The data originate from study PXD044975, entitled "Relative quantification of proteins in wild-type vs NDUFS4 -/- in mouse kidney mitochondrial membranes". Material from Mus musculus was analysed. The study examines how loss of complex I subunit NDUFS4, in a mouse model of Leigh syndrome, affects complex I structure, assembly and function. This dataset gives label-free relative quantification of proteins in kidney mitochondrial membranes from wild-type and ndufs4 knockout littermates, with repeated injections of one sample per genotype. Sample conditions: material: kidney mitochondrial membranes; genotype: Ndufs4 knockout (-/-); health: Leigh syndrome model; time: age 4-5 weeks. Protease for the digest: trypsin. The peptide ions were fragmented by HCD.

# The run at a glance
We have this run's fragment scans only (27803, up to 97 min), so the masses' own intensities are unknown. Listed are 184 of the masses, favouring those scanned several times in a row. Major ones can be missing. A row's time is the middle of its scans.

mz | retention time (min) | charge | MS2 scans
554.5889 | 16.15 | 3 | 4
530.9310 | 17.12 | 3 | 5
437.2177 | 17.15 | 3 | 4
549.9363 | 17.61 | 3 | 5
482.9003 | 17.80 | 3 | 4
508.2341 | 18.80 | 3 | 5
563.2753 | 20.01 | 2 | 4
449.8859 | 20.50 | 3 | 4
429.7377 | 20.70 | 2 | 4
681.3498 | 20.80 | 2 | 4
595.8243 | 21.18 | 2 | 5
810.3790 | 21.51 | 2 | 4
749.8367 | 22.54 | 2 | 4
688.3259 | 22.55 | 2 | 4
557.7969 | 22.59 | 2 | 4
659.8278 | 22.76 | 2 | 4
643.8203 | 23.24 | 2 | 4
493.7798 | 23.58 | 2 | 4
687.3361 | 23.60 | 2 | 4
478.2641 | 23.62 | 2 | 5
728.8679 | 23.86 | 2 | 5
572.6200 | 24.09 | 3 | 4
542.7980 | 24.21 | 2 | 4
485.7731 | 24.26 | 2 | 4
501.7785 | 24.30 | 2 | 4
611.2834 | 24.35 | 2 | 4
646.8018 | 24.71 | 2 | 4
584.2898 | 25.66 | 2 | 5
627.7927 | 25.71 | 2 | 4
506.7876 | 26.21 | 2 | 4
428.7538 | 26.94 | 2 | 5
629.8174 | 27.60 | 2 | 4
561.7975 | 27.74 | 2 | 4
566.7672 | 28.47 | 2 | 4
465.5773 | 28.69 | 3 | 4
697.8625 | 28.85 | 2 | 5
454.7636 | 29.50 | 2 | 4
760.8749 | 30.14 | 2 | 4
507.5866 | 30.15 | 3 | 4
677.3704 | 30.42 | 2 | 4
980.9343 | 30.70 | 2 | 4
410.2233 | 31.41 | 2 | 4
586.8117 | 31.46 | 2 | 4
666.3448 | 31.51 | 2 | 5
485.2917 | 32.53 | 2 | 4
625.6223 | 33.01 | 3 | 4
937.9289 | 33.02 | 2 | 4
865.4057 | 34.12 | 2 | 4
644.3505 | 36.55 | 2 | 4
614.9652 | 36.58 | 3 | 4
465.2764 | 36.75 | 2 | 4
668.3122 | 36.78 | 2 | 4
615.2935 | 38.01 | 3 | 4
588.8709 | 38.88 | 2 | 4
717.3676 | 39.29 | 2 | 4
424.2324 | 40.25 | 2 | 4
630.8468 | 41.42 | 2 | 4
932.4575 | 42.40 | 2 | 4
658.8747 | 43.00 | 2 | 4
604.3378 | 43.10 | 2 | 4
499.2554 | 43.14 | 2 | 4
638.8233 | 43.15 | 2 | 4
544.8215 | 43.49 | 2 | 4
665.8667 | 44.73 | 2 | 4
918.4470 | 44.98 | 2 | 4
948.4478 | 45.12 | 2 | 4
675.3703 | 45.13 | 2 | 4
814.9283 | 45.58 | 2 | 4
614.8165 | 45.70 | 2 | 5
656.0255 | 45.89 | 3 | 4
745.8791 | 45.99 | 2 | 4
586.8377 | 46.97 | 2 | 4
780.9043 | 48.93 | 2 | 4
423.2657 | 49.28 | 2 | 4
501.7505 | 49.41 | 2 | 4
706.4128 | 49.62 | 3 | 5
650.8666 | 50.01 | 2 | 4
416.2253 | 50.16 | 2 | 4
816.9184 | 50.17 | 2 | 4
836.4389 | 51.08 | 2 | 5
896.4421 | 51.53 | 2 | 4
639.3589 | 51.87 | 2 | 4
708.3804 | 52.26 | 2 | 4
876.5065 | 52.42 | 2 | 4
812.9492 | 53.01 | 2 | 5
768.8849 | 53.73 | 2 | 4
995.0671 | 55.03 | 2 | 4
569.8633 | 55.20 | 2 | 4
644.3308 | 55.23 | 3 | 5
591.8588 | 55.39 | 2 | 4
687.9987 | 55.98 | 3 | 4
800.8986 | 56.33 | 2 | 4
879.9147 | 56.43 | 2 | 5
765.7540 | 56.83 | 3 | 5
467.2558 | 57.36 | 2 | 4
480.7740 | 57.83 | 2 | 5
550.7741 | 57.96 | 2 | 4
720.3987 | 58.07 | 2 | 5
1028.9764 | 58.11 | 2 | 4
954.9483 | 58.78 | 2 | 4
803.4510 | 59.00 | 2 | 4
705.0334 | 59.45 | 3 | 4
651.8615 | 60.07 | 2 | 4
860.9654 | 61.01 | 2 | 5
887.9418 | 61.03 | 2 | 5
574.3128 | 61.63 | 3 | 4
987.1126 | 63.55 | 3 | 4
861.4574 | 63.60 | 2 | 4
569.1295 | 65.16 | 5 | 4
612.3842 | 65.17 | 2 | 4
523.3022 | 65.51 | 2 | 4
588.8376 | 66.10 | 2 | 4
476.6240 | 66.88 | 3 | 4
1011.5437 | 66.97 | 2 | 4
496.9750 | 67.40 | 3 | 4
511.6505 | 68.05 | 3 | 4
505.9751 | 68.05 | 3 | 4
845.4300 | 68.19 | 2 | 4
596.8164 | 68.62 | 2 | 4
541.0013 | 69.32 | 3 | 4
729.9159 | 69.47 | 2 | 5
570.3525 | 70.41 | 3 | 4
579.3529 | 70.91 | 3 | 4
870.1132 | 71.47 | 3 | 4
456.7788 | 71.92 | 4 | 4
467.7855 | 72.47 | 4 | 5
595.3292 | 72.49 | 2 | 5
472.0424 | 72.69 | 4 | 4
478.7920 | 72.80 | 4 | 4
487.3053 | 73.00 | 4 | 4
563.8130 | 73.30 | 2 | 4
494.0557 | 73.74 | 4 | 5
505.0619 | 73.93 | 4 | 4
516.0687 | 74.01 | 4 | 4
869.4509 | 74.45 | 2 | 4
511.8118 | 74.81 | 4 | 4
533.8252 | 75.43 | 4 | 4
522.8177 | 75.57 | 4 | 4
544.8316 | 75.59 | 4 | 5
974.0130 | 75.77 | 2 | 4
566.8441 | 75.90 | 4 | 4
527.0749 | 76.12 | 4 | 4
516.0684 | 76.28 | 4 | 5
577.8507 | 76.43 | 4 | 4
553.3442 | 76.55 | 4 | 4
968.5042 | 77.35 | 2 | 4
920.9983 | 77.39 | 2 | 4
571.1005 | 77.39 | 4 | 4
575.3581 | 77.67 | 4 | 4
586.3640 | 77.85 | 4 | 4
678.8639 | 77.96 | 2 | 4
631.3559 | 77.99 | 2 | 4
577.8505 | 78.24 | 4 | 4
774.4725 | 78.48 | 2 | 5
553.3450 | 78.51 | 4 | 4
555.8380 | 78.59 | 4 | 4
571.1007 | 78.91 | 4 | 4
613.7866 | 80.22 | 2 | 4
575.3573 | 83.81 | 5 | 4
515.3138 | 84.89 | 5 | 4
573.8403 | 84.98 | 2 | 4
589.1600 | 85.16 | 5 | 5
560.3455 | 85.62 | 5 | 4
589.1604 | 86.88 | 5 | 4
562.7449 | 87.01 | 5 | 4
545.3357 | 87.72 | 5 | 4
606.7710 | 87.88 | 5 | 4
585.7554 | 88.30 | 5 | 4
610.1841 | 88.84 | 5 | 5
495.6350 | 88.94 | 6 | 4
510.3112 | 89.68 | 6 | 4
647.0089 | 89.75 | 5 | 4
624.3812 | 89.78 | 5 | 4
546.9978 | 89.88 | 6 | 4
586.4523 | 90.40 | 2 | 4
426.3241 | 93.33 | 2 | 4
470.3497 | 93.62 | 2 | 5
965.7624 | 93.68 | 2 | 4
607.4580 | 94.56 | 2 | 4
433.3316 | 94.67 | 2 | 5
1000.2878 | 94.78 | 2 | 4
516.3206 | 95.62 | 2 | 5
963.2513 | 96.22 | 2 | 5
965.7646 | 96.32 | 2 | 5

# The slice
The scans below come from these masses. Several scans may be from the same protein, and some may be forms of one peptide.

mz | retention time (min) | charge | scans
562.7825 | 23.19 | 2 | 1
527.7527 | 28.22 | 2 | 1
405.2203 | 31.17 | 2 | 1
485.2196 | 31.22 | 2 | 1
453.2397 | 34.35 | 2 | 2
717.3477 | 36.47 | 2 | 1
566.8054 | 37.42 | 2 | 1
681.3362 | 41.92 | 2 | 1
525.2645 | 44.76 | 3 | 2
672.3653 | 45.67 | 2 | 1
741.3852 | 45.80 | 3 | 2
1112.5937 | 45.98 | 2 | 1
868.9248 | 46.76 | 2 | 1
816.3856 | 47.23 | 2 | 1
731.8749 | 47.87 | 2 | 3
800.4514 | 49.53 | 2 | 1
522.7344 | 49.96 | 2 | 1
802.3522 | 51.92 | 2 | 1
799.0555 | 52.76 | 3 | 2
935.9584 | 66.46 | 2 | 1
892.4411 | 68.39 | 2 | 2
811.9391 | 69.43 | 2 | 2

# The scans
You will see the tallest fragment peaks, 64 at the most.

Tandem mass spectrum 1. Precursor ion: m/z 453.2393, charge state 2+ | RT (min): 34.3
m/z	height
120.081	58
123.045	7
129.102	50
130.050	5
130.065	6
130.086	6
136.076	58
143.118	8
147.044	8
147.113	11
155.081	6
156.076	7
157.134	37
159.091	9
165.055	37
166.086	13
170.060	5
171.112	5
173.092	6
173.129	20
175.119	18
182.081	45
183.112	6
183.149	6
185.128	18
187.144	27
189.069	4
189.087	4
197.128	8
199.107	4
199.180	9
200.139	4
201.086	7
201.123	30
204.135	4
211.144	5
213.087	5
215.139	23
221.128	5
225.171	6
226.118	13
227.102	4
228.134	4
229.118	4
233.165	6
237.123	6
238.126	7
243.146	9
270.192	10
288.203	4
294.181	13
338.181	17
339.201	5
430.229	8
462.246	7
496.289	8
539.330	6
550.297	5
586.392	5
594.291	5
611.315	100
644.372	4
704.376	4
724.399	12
Candidate: RLPEDLY, highly likely, 95%
From: Cytochrome b-c1 complex subunit 7 (Uqcrb, Q9D855)
Peak annotations: b5 = 611.315 | imm. Y = 136.076 | y1 = 182.081 | b6 = 724.399 | b2 = 270.192 | b4 = 496.289 | b5-17 = 594.291

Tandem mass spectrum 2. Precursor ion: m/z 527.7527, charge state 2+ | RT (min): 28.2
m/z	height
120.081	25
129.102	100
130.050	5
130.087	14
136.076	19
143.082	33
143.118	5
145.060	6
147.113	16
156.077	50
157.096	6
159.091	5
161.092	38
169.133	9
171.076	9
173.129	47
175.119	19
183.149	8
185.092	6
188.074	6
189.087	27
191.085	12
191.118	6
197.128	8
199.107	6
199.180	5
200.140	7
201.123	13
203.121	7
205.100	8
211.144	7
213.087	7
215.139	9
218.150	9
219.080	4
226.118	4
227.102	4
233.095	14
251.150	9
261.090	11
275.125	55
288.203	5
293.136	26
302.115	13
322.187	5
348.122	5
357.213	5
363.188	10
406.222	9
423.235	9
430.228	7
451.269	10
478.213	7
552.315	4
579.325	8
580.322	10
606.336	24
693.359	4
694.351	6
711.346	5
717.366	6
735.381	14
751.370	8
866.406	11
Candidate: TSMESLIHH, almost certain, 99%
From: NADH dehydrogenase [ubiquinone] iron-sulfur protein 2, mitochondrial (Ndufs2, Q91WD5)
Peak annotations: y2-18 = 275.125 | y1 = 156.077 | a2 = 161.092 | b2 = 189.087 | y2 = 293.136 | y5 = 606.336 | y6 = 735.381 | b3-18 = 302.115 | internal SLIH = 451.269 | y3 = 406.222 | b2-18 = 171.076 | y6-18 = 717.366 | internal SME = 348.122

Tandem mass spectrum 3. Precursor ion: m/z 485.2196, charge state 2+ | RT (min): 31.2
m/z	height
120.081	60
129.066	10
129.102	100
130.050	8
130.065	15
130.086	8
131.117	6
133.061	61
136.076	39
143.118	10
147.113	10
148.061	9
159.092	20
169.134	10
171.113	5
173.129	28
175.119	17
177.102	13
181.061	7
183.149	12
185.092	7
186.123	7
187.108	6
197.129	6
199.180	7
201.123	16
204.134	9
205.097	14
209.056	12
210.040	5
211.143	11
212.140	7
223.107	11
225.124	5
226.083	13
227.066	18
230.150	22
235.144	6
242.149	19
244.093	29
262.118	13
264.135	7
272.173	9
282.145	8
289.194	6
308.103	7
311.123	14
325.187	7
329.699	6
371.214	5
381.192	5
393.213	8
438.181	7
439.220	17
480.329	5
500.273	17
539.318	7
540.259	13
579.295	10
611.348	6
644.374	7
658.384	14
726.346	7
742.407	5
Candidate: DQWTKYE, almost certain, 98%
From: Cytochrome b-c1 complex subunit 7 (Uqcrb, Q9D855)
Peak annotations: imm. Y = 136.076 | b2 = 244.093 | imm. W = 159.092 | b2-17 = 227.066 | y3 = 439.220 | y2 = 311.123 | b2-18 = 226.083 | internal WTKY = 579.295 | y1 = 148.061 | y1-18 = 130.050 | internal TKY = 393.213 | y5 = 726.346

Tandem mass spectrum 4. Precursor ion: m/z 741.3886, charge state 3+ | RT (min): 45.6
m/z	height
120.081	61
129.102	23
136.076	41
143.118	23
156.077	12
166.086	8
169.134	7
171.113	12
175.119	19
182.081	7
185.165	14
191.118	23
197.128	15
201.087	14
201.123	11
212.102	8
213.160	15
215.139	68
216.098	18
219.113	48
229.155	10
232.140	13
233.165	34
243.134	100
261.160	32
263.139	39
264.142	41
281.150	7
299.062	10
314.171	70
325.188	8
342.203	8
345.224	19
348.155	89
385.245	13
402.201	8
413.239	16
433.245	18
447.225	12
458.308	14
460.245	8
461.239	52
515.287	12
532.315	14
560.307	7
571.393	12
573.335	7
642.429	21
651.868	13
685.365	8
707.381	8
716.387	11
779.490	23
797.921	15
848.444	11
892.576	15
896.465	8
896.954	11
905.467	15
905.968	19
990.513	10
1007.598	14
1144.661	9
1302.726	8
Candidate: LEAVNTYEGTHDIHALILGR, almost certain, 99%
From: Glutaryl-CoA dehydrogenase, mitochondrial (Gcdh, Q60759)
Peak annotations: b2 = 243.134 | b3 = 314.171 | a2 = 215.139 | imm. Y = 136.076 | internal AV-28 = 143.118 | y7 = 779.490 | y6 = 642.429 | y16^2 iso1 = 905.968 | y1 = 175.119 | y3 = 345.224 | internal NT = 216.098 | b4 = 413.239 | y16^2 = 905.467 | y14^2 = 797.921 | y8 = 892.576 | internal EA = 201.087 | y4 = 458.308 | y9 = 1007.598 | a4 = 385.245 | y2 = 232.140 | y12^2 = 651.868 | internal AV = 171.113 | y5 = 571.393 | y16-17^2 = 896.954 | y15^2 = 848.444 | y13^2 = 716.387 | y18^2 = 990.513 | y10 = 1144.661 | y12 = 1302.726 | y13-18^2 = 707.381 | y16-18^2 = 896.465

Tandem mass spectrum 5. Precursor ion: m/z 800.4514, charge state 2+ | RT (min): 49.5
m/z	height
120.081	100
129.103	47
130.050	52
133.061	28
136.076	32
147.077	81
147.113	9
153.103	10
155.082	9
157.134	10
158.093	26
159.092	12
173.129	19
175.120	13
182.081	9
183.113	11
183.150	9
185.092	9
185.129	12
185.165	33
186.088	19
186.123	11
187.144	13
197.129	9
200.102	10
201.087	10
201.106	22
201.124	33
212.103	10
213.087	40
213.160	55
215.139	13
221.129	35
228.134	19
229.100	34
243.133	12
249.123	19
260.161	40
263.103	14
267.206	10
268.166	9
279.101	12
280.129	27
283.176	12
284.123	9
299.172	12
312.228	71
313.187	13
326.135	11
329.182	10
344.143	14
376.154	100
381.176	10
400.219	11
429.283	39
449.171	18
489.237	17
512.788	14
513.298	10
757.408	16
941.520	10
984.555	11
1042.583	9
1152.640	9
Candidate: LGKEETVLATVQALQ, more likely than not, 75%
From: Dolichyl-diphosphooligosaccharide--protein glycosyltransferase subunit 2 (Rpn2, Q9DBG6), if the peptide is right
Peak annotations: y1 = 147.077 | y1-17 = 130.050 | y2 = 260.161 | b7 = 757.408 | b10-18^2 = 512.788 | y3-18 = 313.187 | y2-17 = 243.133 | b2-18 = 153.103 | b9 = 941.520 | b10 = 1042.583

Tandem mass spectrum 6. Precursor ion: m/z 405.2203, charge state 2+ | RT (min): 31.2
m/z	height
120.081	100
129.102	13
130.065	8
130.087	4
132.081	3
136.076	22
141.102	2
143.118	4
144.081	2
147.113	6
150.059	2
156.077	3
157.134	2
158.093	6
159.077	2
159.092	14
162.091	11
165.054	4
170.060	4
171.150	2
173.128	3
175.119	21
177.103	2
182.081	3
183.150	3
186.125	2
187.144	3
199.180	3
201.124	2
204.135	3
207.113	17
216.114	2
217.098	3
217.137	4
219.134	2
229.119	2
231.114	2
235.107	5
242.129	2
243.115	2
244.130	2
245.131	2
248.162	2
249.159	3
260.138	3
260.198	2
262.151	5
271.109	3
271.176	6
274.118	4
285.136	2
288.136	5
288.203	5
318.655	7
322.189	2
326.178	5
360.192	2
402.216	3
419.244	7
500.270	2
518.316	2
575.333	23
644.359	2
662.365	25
Candidate: FSGVMLR, almost certain, 99%
From: NADH dehydrogenase [ubiquinone] iron-sulfur protein 2, mitochondrial (Ndufs2, Q91WD5)
Peak annotations: imm. F = 120.081 | y6 = 662.365 | y5 = 575.333 | y1 = 175.119 | a2 = 207.113 | y3 = 419.244 | y2-17 = 271.176 | y1-17 = 158.093 | internal GVM = 288.136 | b2 = 235.107 | y2 = 288.203 | internal ML-28 = 217.137 | b3-18 = 274.118 | b2-18 = 217.098 | y3-17 = 402.216 | y4 = 518.316 | internal ML = 245.131 | internal SGV = 244.130 | y6-18 = 644.359 | internal VM = 231.114

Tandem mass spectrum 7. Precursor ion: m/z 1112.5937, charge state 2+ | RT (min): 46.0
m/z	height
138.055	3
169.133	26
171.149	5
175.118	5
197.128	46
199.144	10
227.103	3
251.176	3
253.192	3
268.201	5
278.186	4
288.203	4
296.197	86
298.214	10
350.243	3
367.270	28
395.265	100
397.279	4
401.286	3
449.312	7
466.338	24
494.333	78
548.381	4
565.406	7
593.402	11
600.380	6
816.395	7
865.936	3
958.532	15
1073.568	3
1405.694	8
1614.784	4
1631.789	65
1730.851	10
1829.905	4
Candidate: VPVVVVPEGSTSDTQEQAILR, almost certain, 99%
From: Dolichyl-diphosphooligosaccharide--protein glycosyltransferase subunit 2 (Rpn2, Q9DBG6)
Peak annotations: b4 = 395.265 | b3 = 296.197 | b5 = 494.333 | y15 = 1631.789 | b2 = 197.128 | a4 = 367.270 | a2 = 169.133 | a5 = 466.338 | y8 = 958.532 | b6 = 593.402 | internal VVV = 298.214 | internal VV = 199.144 | y16 = 1730.851 | y13 = 1405.694 | y15^2 = 816.395 | a6 = 565.406 | y5 = 600.380 | internal VV-28 = 171.149 | y1 = 175.118 | a3 = 268.201 | internal VVVV = 397.279 | y17 = 1829.905 | y2 = 288.203 | b3-18 = 278.186 | internal PE = 227.103 | y16^2 = 865.936 | y9 = 1073.568 | y3 = 401.286

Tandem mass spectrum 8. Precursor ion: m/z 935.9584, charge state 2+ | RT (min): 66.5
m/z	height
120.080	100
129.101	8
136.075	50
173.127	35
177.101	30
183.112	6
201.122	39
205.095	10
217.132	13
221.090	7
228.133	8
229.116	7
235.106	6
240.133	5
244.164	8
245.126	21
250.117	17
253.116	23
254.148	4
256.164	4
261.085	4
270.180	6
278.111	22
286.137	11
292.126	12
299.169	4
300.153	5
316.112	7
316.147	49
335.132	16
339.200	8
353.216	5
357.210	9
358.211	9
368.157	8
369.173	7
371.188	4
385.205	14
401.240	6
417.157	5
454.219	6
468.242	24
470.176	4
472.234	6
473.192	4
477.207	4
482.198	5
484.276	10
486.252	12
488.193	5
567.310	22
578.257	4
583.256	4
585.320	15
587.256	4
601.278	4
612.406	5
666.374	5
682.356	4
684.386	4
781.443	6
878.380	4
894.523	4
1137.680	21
Candidate: TVDIGVVTAEDALNYGFS, highly likely, 90%
From: NADH dehydrogenase [ubiquinone] iron-sulfur protein 2, mitochondrial (Ndufs2, Q91WD5)
Peak annotations: imm. F = 120.080 | imm. Y = 136.075 | b3 = 316.147 | b2 = 201.122 | a2 = 173.127 | internal GF-28 = 177.101 | b5-18 = 468.242 | y2 = 253.116 | internal NY = 278.111 | b6-18 = 567.310 | internal NY-28 = 250.117 | internal NYG = 335.132 | b6 = 585.320 | internal VDIG = 385.205 | y3-18 = 292.126 | b5 = 486.252 | internal DIG = 286.137 | internal GF = 205.095 | internal GVVT = 357.210 | internal LN = 228.133 | internal YGF = 368.157 | internal YG = 221.090 | internal DI = 229.116 | internal AED = 316.112 | y2-18 = 235.106 | internal IGV = 270.180 | b2-18 = 183.112 | b7-18 = 666.374 | internal NYGF = 482.198 | internal TAED = 417.157 | internal DAL = 300.153 | b7 = 684.386 | internal GVV = 256.164 | internal ALN = 299.169

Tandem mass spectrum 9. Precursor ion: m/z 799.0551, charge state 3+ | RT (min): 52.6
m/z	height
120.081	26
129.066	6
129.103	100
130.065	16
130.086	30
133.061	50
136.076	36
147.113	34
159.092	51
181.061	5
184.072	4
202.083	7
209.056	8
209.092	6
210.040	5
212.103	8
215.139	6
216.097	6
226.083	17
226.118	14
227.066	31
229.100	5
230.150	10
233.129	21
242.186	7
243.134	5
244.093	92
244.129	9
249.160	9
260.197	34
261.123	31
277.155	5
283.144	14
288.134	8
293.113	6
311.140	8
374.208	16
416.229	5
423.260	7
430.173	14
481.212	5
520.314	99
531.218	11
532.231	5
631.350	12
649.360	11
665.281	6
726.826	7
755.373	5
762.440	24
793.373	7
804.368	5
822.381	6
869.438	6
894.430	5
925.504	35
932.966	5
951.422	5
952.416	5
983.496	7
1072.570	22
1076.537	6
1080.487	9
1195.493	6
Candidate: DQWTKYEEDKFYLEPYLK, almost certain, 99%
From: Cytochrome b-c1 complex subunit 7 (Uqcrb, Q9D855)
Peak annotations: y1-18 = 129.103 | y4 = 520.314 | b2 = 244.093 | imm. W = 159.092 | imm. Y = 136.076 | y7 = 925.504 | y1 = 147.113 | y2 = 260.197 | internal PY = 261.123 | b2-17 = 227.066 | y1-17 = 130.086 | imm. F = 120.081 | y6 = 762.440 | y8 = 1072.570 | internal PY-28 = 233.129 | b2-18 = 226.083 | internal PYL = 374.208 | b3 = 430.173 | internal FY-28 = 283.144 | y5-18 = 631.350 | y5 = 649.360 | b4 = 531.218 | internal TK = 230.150 | internal DK = 244.129 | internal YL-28 = 249.160 | internal FY = 311.140 | internal WT = 288.134 | y3 = 423.260 | y2-18 = 242.186 | y15^2 = 983.496 | b11-18^2 = 726.826 | parent-17^3 = 793.373 | internal LE-28 = 215.139 | b9 = 1195.493 | b6 = 822.381 | a2 = 216.097 | y16^2 = 1076.537 | internal YE = 293.113 | internal YL = 277.155 | y14^2 = 932.966 | internal LE = 243.134 | internal WTK = 416.229 | b6-18 = 804.368 | b7 = 951.422

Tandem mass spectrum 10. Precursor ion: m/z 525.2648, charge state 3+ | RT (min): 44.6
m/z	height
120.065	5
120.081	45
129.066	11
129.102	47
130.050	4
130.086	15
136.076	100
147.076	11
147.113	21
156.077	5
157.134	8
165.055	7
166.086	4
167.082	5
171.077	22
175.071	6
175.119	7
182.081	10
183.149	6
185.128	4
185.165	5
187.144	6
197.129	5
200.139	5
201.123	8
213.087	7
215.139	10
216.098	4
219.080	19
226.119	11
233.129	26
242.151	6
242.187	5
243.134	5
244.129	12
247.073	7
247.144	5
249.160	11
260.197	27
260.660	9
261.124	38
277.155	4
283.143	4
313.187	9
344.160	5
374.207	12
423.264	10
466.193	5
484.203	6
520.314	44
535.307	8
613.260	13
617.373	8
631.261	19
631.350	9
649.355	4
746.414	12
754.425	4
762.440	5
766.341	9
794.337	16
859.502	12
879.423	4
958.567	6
Against scan 9, this peptide measures about 821.37 Da lighter. Recurring here: scan 9's y1, y2, y3, y4, y5 and y6.
Candidate: EEDKFYLEPYLK, almost certain, 99%
From: Cytochrome b-c1 complex subunit 7 (Uqcrb, Q9D855)
Peak annotations: imm. Y = 136.076 | y1-18 = 129.102 | imm. F = 120.081 | y4 = 520.314 | internal PY = 261.124 | y2 = 260.197 | internal PY-28 = 233.129 | y1 = 147.113 | b6-18 = 794.337 | y1-17 = 130.086 | internal PYL = 374.207 | internal DK = 244.129 | internal YL-28 = 249.160 | y3 = 423.264 | internal LE-28 = 215.139 | y5-18 = 631.350 | y4^2 = 260.660 | b4-18 = 484.203 | y2-18 = 242.187 | y6 = 762.440 | internal LE = 243.134 | internal YL = 277.155 | y5 = 649.355

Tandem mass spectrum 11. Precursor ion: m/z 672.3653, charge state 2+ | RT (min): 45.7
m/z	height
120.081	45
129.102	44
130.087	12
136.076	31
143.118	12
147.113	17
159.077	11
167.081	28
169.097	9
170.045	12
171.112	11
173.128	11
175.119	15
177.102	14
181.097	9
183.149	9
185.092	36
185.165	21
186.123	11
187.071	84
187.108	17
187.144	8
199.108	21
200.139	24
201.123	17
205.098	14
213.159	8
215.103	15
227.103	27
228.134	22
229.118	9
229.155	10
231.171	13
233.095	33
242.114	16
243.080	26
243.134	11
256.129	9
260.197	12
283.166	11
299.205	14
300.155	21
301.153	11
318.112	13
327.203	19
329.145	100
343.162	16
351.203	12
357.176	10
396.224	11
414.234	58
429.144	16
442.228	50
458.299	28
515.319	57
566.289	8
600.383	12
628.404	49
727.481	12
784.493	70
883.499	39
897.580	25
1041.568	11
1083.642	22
Candidate: EMGELGVLGPTIK, almost certain, 99%
From: Glutaryl-CoA dehydrogenase, mitochondrial (Gcdh, Q60759)
Peak annotations: y8 = 784.493 | y5 = 515.319 | y6 = 628.404 | y1-18 = 129.102 | a2 = 233.095 | y4 = 458.299 | b2-18 = 243.080 | y9 = 897.580 | y11 = 1083.642 | internal GEL = 300.155 | internal GVLG = 327.203 | y1 = 147.113 | b4-18 = 429.144 | b3 = 318.112 | y2 = 260.197 | y1-17 = 130.087 | internal GELG = 357.176 | internal GPT = 256.129

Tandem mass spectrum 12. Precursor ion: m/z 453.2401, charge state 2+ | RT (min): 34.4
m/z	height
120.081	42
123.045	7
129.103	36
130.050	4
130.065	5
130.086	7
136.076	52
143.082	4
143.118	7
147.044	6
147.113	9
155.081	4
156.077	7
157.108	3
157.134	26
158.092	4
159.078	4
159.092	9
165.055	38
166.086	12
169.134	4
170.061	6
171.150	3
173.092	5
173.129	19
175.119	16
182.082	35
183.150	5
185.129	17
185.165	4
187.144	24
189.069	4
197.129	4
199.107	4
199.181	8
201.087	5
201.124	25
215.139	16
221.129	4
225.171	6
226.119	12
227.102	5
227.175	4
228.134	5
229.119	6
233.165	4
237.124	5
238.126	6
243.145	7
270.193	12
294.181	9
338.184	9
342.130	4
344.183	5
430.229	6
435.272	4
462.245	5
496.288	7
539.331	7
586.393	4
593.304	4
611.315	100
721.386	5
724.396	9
Same precursor as scan 1 and at about the same time. The peaks in common include scan 1's b2, b4, b5, b6 and y1.
Candidate: RLPEDLY, highly likely, 85%
From: Cytochrome b-c1 complex subunit 7 (Uqcrb, Q9D855)
Peak annotations: b5 = 611.315 | imm. Y = 136.076 | y1 = 182.082 | b2 = 270.193 | b6 = 724.396 | b4 = 496.288 | b5-18 = 593.304 | internal PED = 342.130

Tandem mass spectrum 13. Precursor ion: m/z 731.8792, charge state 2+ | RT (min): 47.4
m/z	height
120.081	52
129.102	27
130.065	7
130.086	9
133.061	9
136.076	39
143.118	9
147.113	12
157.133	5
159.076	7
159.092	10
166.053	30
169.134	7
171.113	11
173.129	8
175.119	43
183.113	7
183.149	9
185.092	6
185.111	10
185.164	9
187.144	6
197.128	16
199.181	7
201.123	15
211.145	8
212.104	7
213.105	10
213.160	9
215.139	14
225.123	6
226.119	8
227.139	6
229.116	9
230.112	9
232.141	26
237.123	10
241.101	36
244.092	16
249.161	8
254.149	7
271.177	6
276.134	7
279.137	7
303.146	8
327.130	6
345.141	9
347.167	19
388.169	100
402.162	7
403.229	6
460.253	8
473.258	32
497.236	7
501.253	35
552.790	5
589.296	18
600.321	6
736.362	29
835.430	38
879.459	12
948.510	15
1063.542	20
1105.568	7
Candidate: IGTQDIVFGEIDR, almost certain, 99%
From: NADH dehydrogenase [ubiquinone] iron-sulfur protein 2, mitochondrial (Ndufs2, Q91WD5)
Peak annotations: imm. F = 120.081 | y1 = 175.119 | y7 = 835.430 | y6 = 736.362 | y9 = 1063.542 | y5 = 589.296 | y8 = 948.510 | b2 = 171.113 | a2 = 143.118 | internal TQD = 345.141 | b3-18 = 254.149 | internal GTQD = 402.162 | b5-18 = 497.236 | y3 = 403.229 | internal TQD-18 = 327.130

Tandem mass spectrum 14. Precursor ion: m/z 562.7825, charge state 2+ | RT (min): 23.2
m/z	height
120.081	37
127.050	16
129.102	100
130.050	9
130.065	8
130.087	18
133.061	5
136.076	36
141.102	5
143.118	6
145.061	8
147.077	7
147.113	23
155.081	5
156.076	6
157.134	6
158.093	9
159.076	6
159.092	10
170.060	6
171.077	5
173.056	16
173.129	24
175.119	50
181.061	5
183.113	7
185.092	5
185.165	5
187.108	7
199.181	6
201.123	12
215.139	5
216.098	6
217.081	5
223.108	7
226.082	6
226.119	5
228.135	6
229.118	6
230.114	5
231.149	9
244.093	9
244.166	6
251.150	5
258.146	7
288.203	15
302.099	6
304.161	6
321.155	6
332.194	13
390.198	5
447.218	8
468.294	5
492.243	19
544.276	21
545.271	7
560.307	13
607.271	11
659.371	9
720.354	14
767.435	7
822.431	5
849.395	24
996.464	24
Candidate: KFELDTSER, almost certain, 99%
From: Dolichyl-diphosphooligosaccharide--protein glycosyltransferase subunit 2 (Rpn2, Q9DBG6)
Peak annotations: y1 = 175.119 | imm. F = 120.081 | y8 = 996.464 | y7 = 849.395 | y4 = 492.243 | y6 = 720.354 | y5 = 607.271 | y1-17 = 158.093 | y2 = 304.161

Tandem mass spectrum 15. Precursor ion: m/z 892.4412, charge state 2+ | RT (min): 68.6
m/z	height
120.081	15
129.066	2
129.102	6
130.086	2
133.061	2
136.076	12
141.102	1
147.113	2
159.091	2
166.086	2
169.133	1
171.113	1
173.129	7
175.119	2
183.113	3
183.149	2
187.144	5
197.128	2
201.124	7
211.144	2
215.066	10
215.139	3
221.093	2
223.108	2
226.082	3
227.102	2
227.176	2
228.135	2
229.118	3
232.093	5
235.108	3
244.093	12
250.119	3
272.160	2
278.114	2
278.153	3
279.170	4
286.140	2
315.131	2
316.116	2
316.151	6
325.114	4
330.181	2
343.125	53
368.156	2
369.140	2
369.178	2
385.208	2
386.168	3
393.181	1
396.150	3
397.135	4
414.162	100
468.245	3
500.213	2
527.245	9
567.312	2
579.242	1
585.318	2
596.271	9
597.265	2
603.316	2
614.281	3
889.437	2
Relative to scan 8, this peptide measures about 87.03 Da lighter. The peaks in common include scan 8's b2, b3 and b6. Shifted by that mass: scan 8's y2 to 166.086 (y1 here).
Candidate: TVDIGVVTAEDALNYGF, highly likely, 90%
From: NADH dehydrogenase [ubiquinone] iron-sulfur protein 2, mitochondrial (Ndufs2, Q91WD5)
Peak annotations: imm. F = 120.081 | imm. Y = 136.076 | y5-17 = 596.271 | b2 = 201.124 | a2 = 173.129 | b3 = 316.151 | y3 = 386.168 | b5-18 = 468.245 | b2-18 = 183.113 | y1 = 166.086 | b6 = 585.318 | b6-18 = 567.312 | y2 = 223.108 | internal VDIG = 385.208 | internal DIG = 286.140 | y4 = 500.213 | internal AED = 316.116 | internal VTA = 272.160

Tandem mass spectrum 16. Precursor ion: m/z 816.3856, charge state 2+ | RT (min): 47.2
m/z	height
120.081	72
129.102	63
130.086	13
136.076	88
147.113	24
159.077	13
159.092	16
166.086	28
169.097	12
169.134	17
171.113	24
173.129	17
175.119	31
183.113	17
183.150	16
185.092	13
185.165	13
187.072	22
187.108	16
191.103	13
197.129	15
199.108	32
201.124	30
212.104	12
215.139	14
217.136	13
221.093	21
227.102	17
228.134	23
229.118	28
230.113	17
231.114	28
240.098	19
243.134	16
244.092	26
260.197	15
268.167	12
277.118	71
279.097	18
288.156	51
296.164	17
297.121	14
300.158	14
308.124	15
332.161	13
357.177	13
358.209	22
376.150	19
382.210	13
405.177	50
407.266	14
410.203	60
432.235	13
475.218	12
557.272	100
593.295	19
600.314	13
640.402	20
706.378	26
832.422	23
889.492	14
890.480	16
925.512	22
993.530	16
Candidate: KTQPYDVYDQVEF, less likely, 35%
From: NADH dehydrogenase [ubiquinone] iron-sulfur protein 2, mitochondrial (Ndufs2, Q91WD5), if the peptide is right
Peak annotations: imm. Y = 136.076 | imm. F = 120.081 | y2-18 = 277.118 | y1 = 166.086 | b7 = 832.422 | b3 = 358.209 | internal PYD = 376.150 | internal QVE = 357.177 | b5-18 = 600.314 | internal PYDV = 475.218

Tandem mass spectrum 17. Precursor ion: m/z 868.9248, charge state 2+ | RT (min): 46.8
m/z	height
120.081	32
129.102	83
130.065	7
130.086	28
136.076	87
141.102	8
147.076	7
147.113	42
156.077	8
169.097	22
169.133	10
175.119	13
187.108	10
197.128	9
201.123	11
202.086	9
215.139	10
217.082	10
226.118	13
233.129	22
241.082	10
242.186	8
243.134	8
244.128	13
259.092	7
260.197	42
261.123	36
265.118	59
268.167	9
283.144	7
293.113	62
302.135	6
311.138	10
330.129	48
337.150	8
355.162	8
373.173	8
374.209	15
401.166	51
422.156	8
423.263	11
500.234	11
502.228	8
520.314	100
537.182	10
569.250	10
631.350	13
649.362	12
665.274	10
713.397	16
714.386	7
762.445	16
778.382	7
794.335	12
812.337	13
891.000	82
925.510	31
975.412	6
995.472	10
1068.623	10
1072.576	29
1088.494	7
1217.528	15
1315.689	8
Compared with scan 10, the neutral mass is about 163.06 Da heavier. Shared peaks include scan 10's y1, y2, y3, y4, y5 and y6.
Candidate: YEEDKFYLEPYLK, almost certain, 99%
From: Cytochrome b-c1 complex subunit 7 (Uqcrb, Q9D855)
Peak annotations: y4 = 520.314 | imm. Y = 136.076 | y1-18 = 129.102 | b2 = 293.113 | a2 = 265.118 | y2 = 260.197 | y1 = 147.113 | internal PY = 261.123 | imm. F = 120.081 | y7 = 925.510 | y8 = 1072.576 | y1-17 = 130.086 | internal PY-28 = 233.129 | y6 = 762.445 | internal PYL = 374.209 | b9 = 1217.528 | y5-18 = 631.350 | b6 = 812.337 | internal DK = 244.128 | b6-18 = 794.335 | y5 = 649.362 | y3 = 423.263 | b4 = 537.182 | internal LE-28 = 215.139 | b5 = 665.274 | internal EE-18 = 241.082 | internal FY = 311.138 | y2-18 = 242.186 | internal LE = 243.134 | b3 = 422.156 | y10 = 1315.689 | internal EDK-18 = 355.162 | internal EDK = 373.173 | internal EE = 259.092 | b8 = 1088.494 | y12-18^2 = 778.382 | internal FY-28 = 283.144 | b7 = 975.412

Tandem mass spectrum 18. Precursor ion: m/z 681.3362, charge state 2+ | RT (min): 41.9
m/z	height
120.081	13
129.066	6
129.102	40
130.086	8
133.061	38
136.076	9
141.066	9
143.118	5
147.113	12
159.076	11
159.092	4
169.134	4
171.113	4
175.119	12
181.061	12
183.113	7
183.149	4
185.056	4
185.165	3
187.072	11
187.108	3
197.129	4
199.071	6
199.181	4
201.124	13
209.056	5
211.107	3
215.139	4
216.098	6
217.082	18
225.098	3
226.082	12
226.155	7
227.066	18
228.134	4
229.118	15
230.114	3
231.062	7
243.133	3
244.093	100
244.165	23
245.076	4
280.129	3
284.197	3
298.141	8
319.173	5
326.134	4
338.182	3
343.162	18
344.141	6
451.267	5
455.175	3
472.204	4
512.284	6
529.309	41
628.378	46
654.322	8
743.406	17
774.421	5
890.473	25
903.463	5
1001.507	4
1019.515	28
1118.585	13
Candidate: DQVEFDVPIGSR, almost certain, 99%
From: NADH dehydrogenase [ubiquinone] iron-sulfur protein 2, mitochondrial (Ndufs2, Q91WD5)
Peak annotations: b2 = 244.093 | y6 = 628.378 | y5 = 529.309 | y9 = 1019.515 | y8 = 890.473 | b2-17 = 227.066 | b3 = 343.162 | y7 = 743.406 | internal VE = 229.118 | y10 = 1118.585 | internal VE-28 = 201.124 | imm. F = 120.081 | b2-18 = 226.082 | y1 = 175.119 | a2 = 216.098 | y5-17 = 512.284 | y3 = 319.173 | internal IG-28 = 143.118 | y9-18 = 1001.507 | internal QV = 228.134 | internal VP = 197.129 | internal VP-28 = 169.134 | internal IG = 171.113 | b4 = 472.204 | b3-17 = 326.134 | internal VE-18 = 211.107 | b4-17 = 455.175

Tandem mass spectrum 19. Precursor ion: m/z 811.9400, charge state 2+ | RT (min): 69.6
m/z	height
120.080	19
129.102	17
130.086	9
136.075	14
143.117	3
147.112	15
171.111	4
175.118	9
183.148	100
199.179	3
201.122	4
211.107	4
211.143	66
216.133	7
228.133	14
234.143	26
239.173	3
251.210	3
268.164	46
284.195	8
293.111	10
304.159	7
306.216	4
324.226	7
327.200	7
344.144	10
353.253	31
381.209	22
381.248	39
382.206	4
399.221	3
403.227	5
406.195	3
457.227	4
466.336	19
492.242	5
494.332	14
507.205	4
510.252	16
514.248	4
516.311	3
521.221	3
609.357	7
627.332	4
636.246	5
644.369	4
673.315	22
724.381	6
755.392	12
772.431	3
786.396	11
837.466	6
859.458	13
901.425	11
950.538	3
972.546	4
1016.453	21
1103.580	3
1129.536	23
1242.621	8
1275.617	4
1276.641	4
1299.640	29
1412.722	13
Candidate: LPLGLLDDIYEFSK, almost certain, 99%
From: NADH dehydrogenase [ubiquinone] iron-sulfur protein 2, mitochondrial (Ndufs2, Q91WD5)
Peak annotations: a2 = 183.148 | b2 = 211.143 | internal PLG = 268.164 | b4 = 381.248 | a4 = 353.253 | y11 = 1299.640 | y2 = 234.143 | y9 = 1129.536 | y3 = 381.209 | y5 = 673.315 | y8 = 1016.453 | a5 = 466.336 | imm. F = 120.080 | y1-18 = 129.102 | y4 = 510.252 | y1 = 147.112 | b5 = 494.332 | imm. Y = 136.075 | y12 = 1412.722 | y13^2 = 755.392 | y7 = 901.425 | y6 = 786.396 | internal LDD = 344.144 | internal YE = 293.111 | y1-17 = 130.086 | internal LGL = 284.195 | y10 = 1242.621 | b3 = 324.226 | y2-18 = 216.133 | internal PLGLLD = 609.357 | b8 = 837.466 | y4-18 = 492.242 | internal LLDD = 457.227 | b3-18 = 306.216 | internal LG = 171.111 | internal DDIY = 507.205 | internal LG-28 = 143.117 | internal DIYE = 521.221 | internal GLLD = 399.221 | internal IYE = 406.195

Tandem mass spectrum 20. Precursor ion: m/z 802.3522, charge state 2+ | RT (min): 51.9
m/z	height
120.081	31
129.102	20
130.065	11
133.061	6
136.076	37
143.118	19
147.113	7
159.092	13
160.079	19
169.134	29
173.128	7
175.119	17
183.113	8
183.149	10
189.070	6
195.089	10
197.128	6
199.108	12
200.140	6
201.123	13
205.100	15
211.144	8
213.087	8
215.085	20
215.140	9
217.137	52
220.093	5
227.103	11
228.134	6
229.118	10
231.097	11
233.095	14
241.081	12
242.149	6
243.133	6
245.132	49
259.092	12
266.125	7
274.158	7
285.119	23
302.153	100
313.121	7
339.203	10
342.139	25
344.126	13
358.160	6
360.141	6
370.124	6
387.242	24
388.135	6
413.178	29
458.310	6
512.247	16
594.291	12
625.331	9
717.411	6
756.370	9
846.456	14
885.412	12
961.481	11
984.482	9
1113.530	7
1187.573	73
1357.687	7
Candidate: MTEEEVEMLVAGHE, almost certain, 99%
From: Myosin light polypeptide 6 (Myl6, Q60605)
Peak annotations: y4 = 413.178 | y3 = 342.139 | y2 = 285.119 | b2-18 = 215.085 | y5 = 512.247 | a2 = 205.100 | b2 = 233.095 | b3-18 = 344.126 | y8 = 885.412 | y7 = 756.370 | y9 = 984.482 | y6 = 625.331 | y10 = 1113.530

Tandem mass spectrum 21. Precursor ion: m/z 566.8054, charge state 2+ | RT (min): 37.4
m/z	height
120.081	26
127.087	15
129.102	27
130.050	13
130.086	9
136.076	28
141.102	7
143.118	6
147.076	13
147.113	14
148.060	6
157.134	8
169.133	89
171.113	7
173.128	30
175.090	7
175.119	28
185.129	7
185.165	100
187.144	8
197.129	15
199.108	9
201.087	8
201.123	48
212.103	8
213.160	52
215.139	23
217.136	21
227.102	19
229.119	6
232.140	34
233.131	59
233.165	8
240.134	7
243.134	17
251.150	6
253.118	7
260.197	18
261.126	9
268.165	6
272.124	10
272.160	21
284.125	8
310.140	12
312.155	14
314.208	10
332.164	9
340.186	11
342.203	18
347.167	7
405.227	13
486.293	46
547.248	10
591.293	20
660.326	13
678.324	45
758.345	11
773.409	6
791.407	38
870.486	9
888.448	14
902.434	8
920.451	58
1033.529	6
Candidate: VLELSGEMVR, almost certain, 99%
From: NADH dehydrogenase [ubiquinone] iron-sulfur protein 2, mitochondrial (Ndufs2, Q91WD5)
Peak annotations: a2 = 185.165 | y8 = 920.451 | b2 = 213.160 | y6 = 678.324 | y7 = 791.407 | y1 = 175.119 | y5 = 591.293 | b3 = 342.203 | y3 = 405.227 | a3 = 314.208 | y8-18 = 902.434 | y9 = 1033.529

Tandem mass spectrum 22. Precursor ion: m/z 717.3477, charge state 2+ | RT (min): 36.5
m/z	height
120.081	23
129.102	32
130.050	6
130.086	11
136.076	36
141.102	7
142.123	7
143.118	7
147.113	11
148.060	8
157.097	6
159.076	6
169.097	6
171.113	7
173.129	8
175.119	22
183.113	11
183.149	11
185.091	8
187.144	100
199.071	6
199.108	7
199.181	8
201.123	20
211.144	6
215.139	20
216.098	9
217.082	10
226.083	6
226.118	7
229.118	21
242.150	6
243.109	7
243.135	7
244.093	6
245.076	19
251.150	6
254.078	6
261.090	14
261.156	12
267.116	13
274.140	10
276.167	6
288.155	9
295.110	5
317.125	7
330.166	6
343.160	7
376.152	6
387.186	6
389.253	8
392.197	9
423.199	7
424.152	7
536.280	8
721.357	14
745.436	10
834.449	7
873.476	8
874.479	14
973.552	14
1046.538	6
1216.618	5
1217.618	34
Candidate: IDENQLSLEMNK, highly likely, 85%
From: Neprilysin (Mme, Q61391)
Peak annotations: y1-18 = 129.102 | b2 = 229.118 | a2 = 201.123 | y6 = 721.357 | y2 = 261.156 | y1 = 147.113 | y1-17 = 130.086 | y3 = 392.197 | a3 = 330.166

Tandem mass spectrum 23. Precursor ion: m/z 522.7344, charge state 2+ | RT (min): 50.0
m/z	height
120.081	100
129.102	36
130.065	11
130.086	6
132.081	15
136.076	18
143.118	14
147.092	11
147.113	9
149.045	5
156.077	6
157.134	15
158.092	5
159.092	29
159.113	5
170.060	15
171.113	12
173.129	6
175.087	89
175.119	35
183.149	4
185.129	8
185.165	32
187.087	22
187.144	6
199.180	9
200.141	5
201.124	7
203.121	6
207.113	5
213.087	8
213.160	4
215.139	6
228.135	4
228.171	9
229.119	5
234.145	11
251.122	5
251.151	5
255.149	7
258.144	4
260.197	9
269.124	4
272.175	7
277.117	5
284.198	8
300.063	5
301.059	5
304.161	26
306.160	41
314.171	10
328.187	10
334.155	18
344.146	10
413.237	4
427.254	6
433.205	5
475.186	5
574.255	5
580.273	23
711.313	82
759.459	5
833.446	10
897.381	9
Candidate: FWMFEER, almost certain, 99%
From: NADH dehydrogenase [ubiquinone] iron-sulfur protein 2, mitochondrial (Ndufs2, Q91WD5)
Peak annotations: imm. F = 120.081 | y5 = 711.313 | a2 = 306.160 | y1 = 175.119 | imm. W = 159.092 | y2 = 304.161 | y4 = 580.273 | b2 = 334.155 | y1-17 = 158.092 | y3 = 433.205 | internal FE = 277.117

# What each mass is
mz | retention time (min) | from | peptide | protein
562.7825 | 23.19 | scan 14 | KFELDTSER | Rpn2
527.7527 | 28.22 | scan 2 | TSMESLIHH | Ndufs2
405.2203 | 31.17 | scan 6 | FSGVMLR | Ndufs2
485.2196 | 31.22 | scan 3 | DQWTKYE | Uqcrb
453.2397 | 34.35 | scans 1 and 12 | RLPEDLY | Uqcrb
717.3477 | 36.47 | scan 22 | IDENQLSLEMNK | Mme
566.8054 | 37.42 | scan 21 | VLELSGEMVR | Ndufs2
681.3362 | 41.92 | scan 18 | DQVEFDVPIGSR | Ndufs2
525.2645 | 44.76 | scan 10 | EEDKFYLEPYLK | Uqcrb
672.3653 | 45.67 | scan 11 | EMGELGVLGPTIK | Gcdh
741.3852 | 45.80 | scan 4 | LEAVNTYEGTHDIHALILGR | Gcdh
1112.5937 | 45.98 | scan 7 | VPVVVVPEGSTSDTQEQAILR | Rpn2
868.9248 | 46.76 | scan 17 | YEEDKFYLEPYLK | Uqcrb
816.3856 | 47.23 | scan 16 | KTQPYDVYDQVEF (only a guess) | Ndufs2, if the peptide is right
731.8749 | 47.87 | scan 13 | IGTQDIVFGEIDR | Ndufs2
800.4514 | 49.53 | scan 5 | LGKEETVLATVQALQ (uncertain) | Rpn2, if the peptide is right
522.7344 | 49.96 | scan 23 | FWMFEER | Ndufs2
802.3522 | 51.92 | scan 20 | MTEEEVEMLVAGHE | Myl6
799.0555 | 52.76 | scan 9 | DQWTKYEEDKFYLEPYLK | Uqcrb
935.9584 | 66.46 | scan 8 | TVDIGVVTAEDALNYGFS | Ndufs2
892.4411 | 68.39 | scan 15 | TVDIGVVTAEDALNYGF | Ndufs2
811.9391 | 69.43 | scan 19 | LPLGLLDDIYEFSK | Ndufs2

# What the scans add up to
- Scans 1, 3, 9, 10, 12 and 17: 5 peptides of Cytochrome b-c1 complex subunit 7 (Uqcrb, Q9D855). These scans cover residues 50-56 and 79-96 of its 111 residues.
- Scans 2, 6, 8, 13, 15, 18, 19, 21 and 23: 9 peptides of NADH dehydrogenase [ubiquinone] iron-sulfur protein 2, mitochondrial (Ndufs2, Q91WD5). These scans cover residues 98-107, 201-207, 236-249, 272-294, 312-323, 373-381 and 451-463 of its 463 residues. Scan 16 may belong here too.
- Scans 4 and 11: 2 peptides of Glutaryl-CoA dehydrogenase, mitochondrial (Gcdh, Q60759). These scans cover residues 99-111 and 407-426 of its 438 residues.
- Scans 7 and 14: 2 peptides of Dolichyl-diphosphooligosaccharide--protein glycosyltransferase subunit 2 (Rpn2, Q9DBG6). These scans cover residues 269-289 and 460-468 of its 631 residues. Scan 5 may belong here too.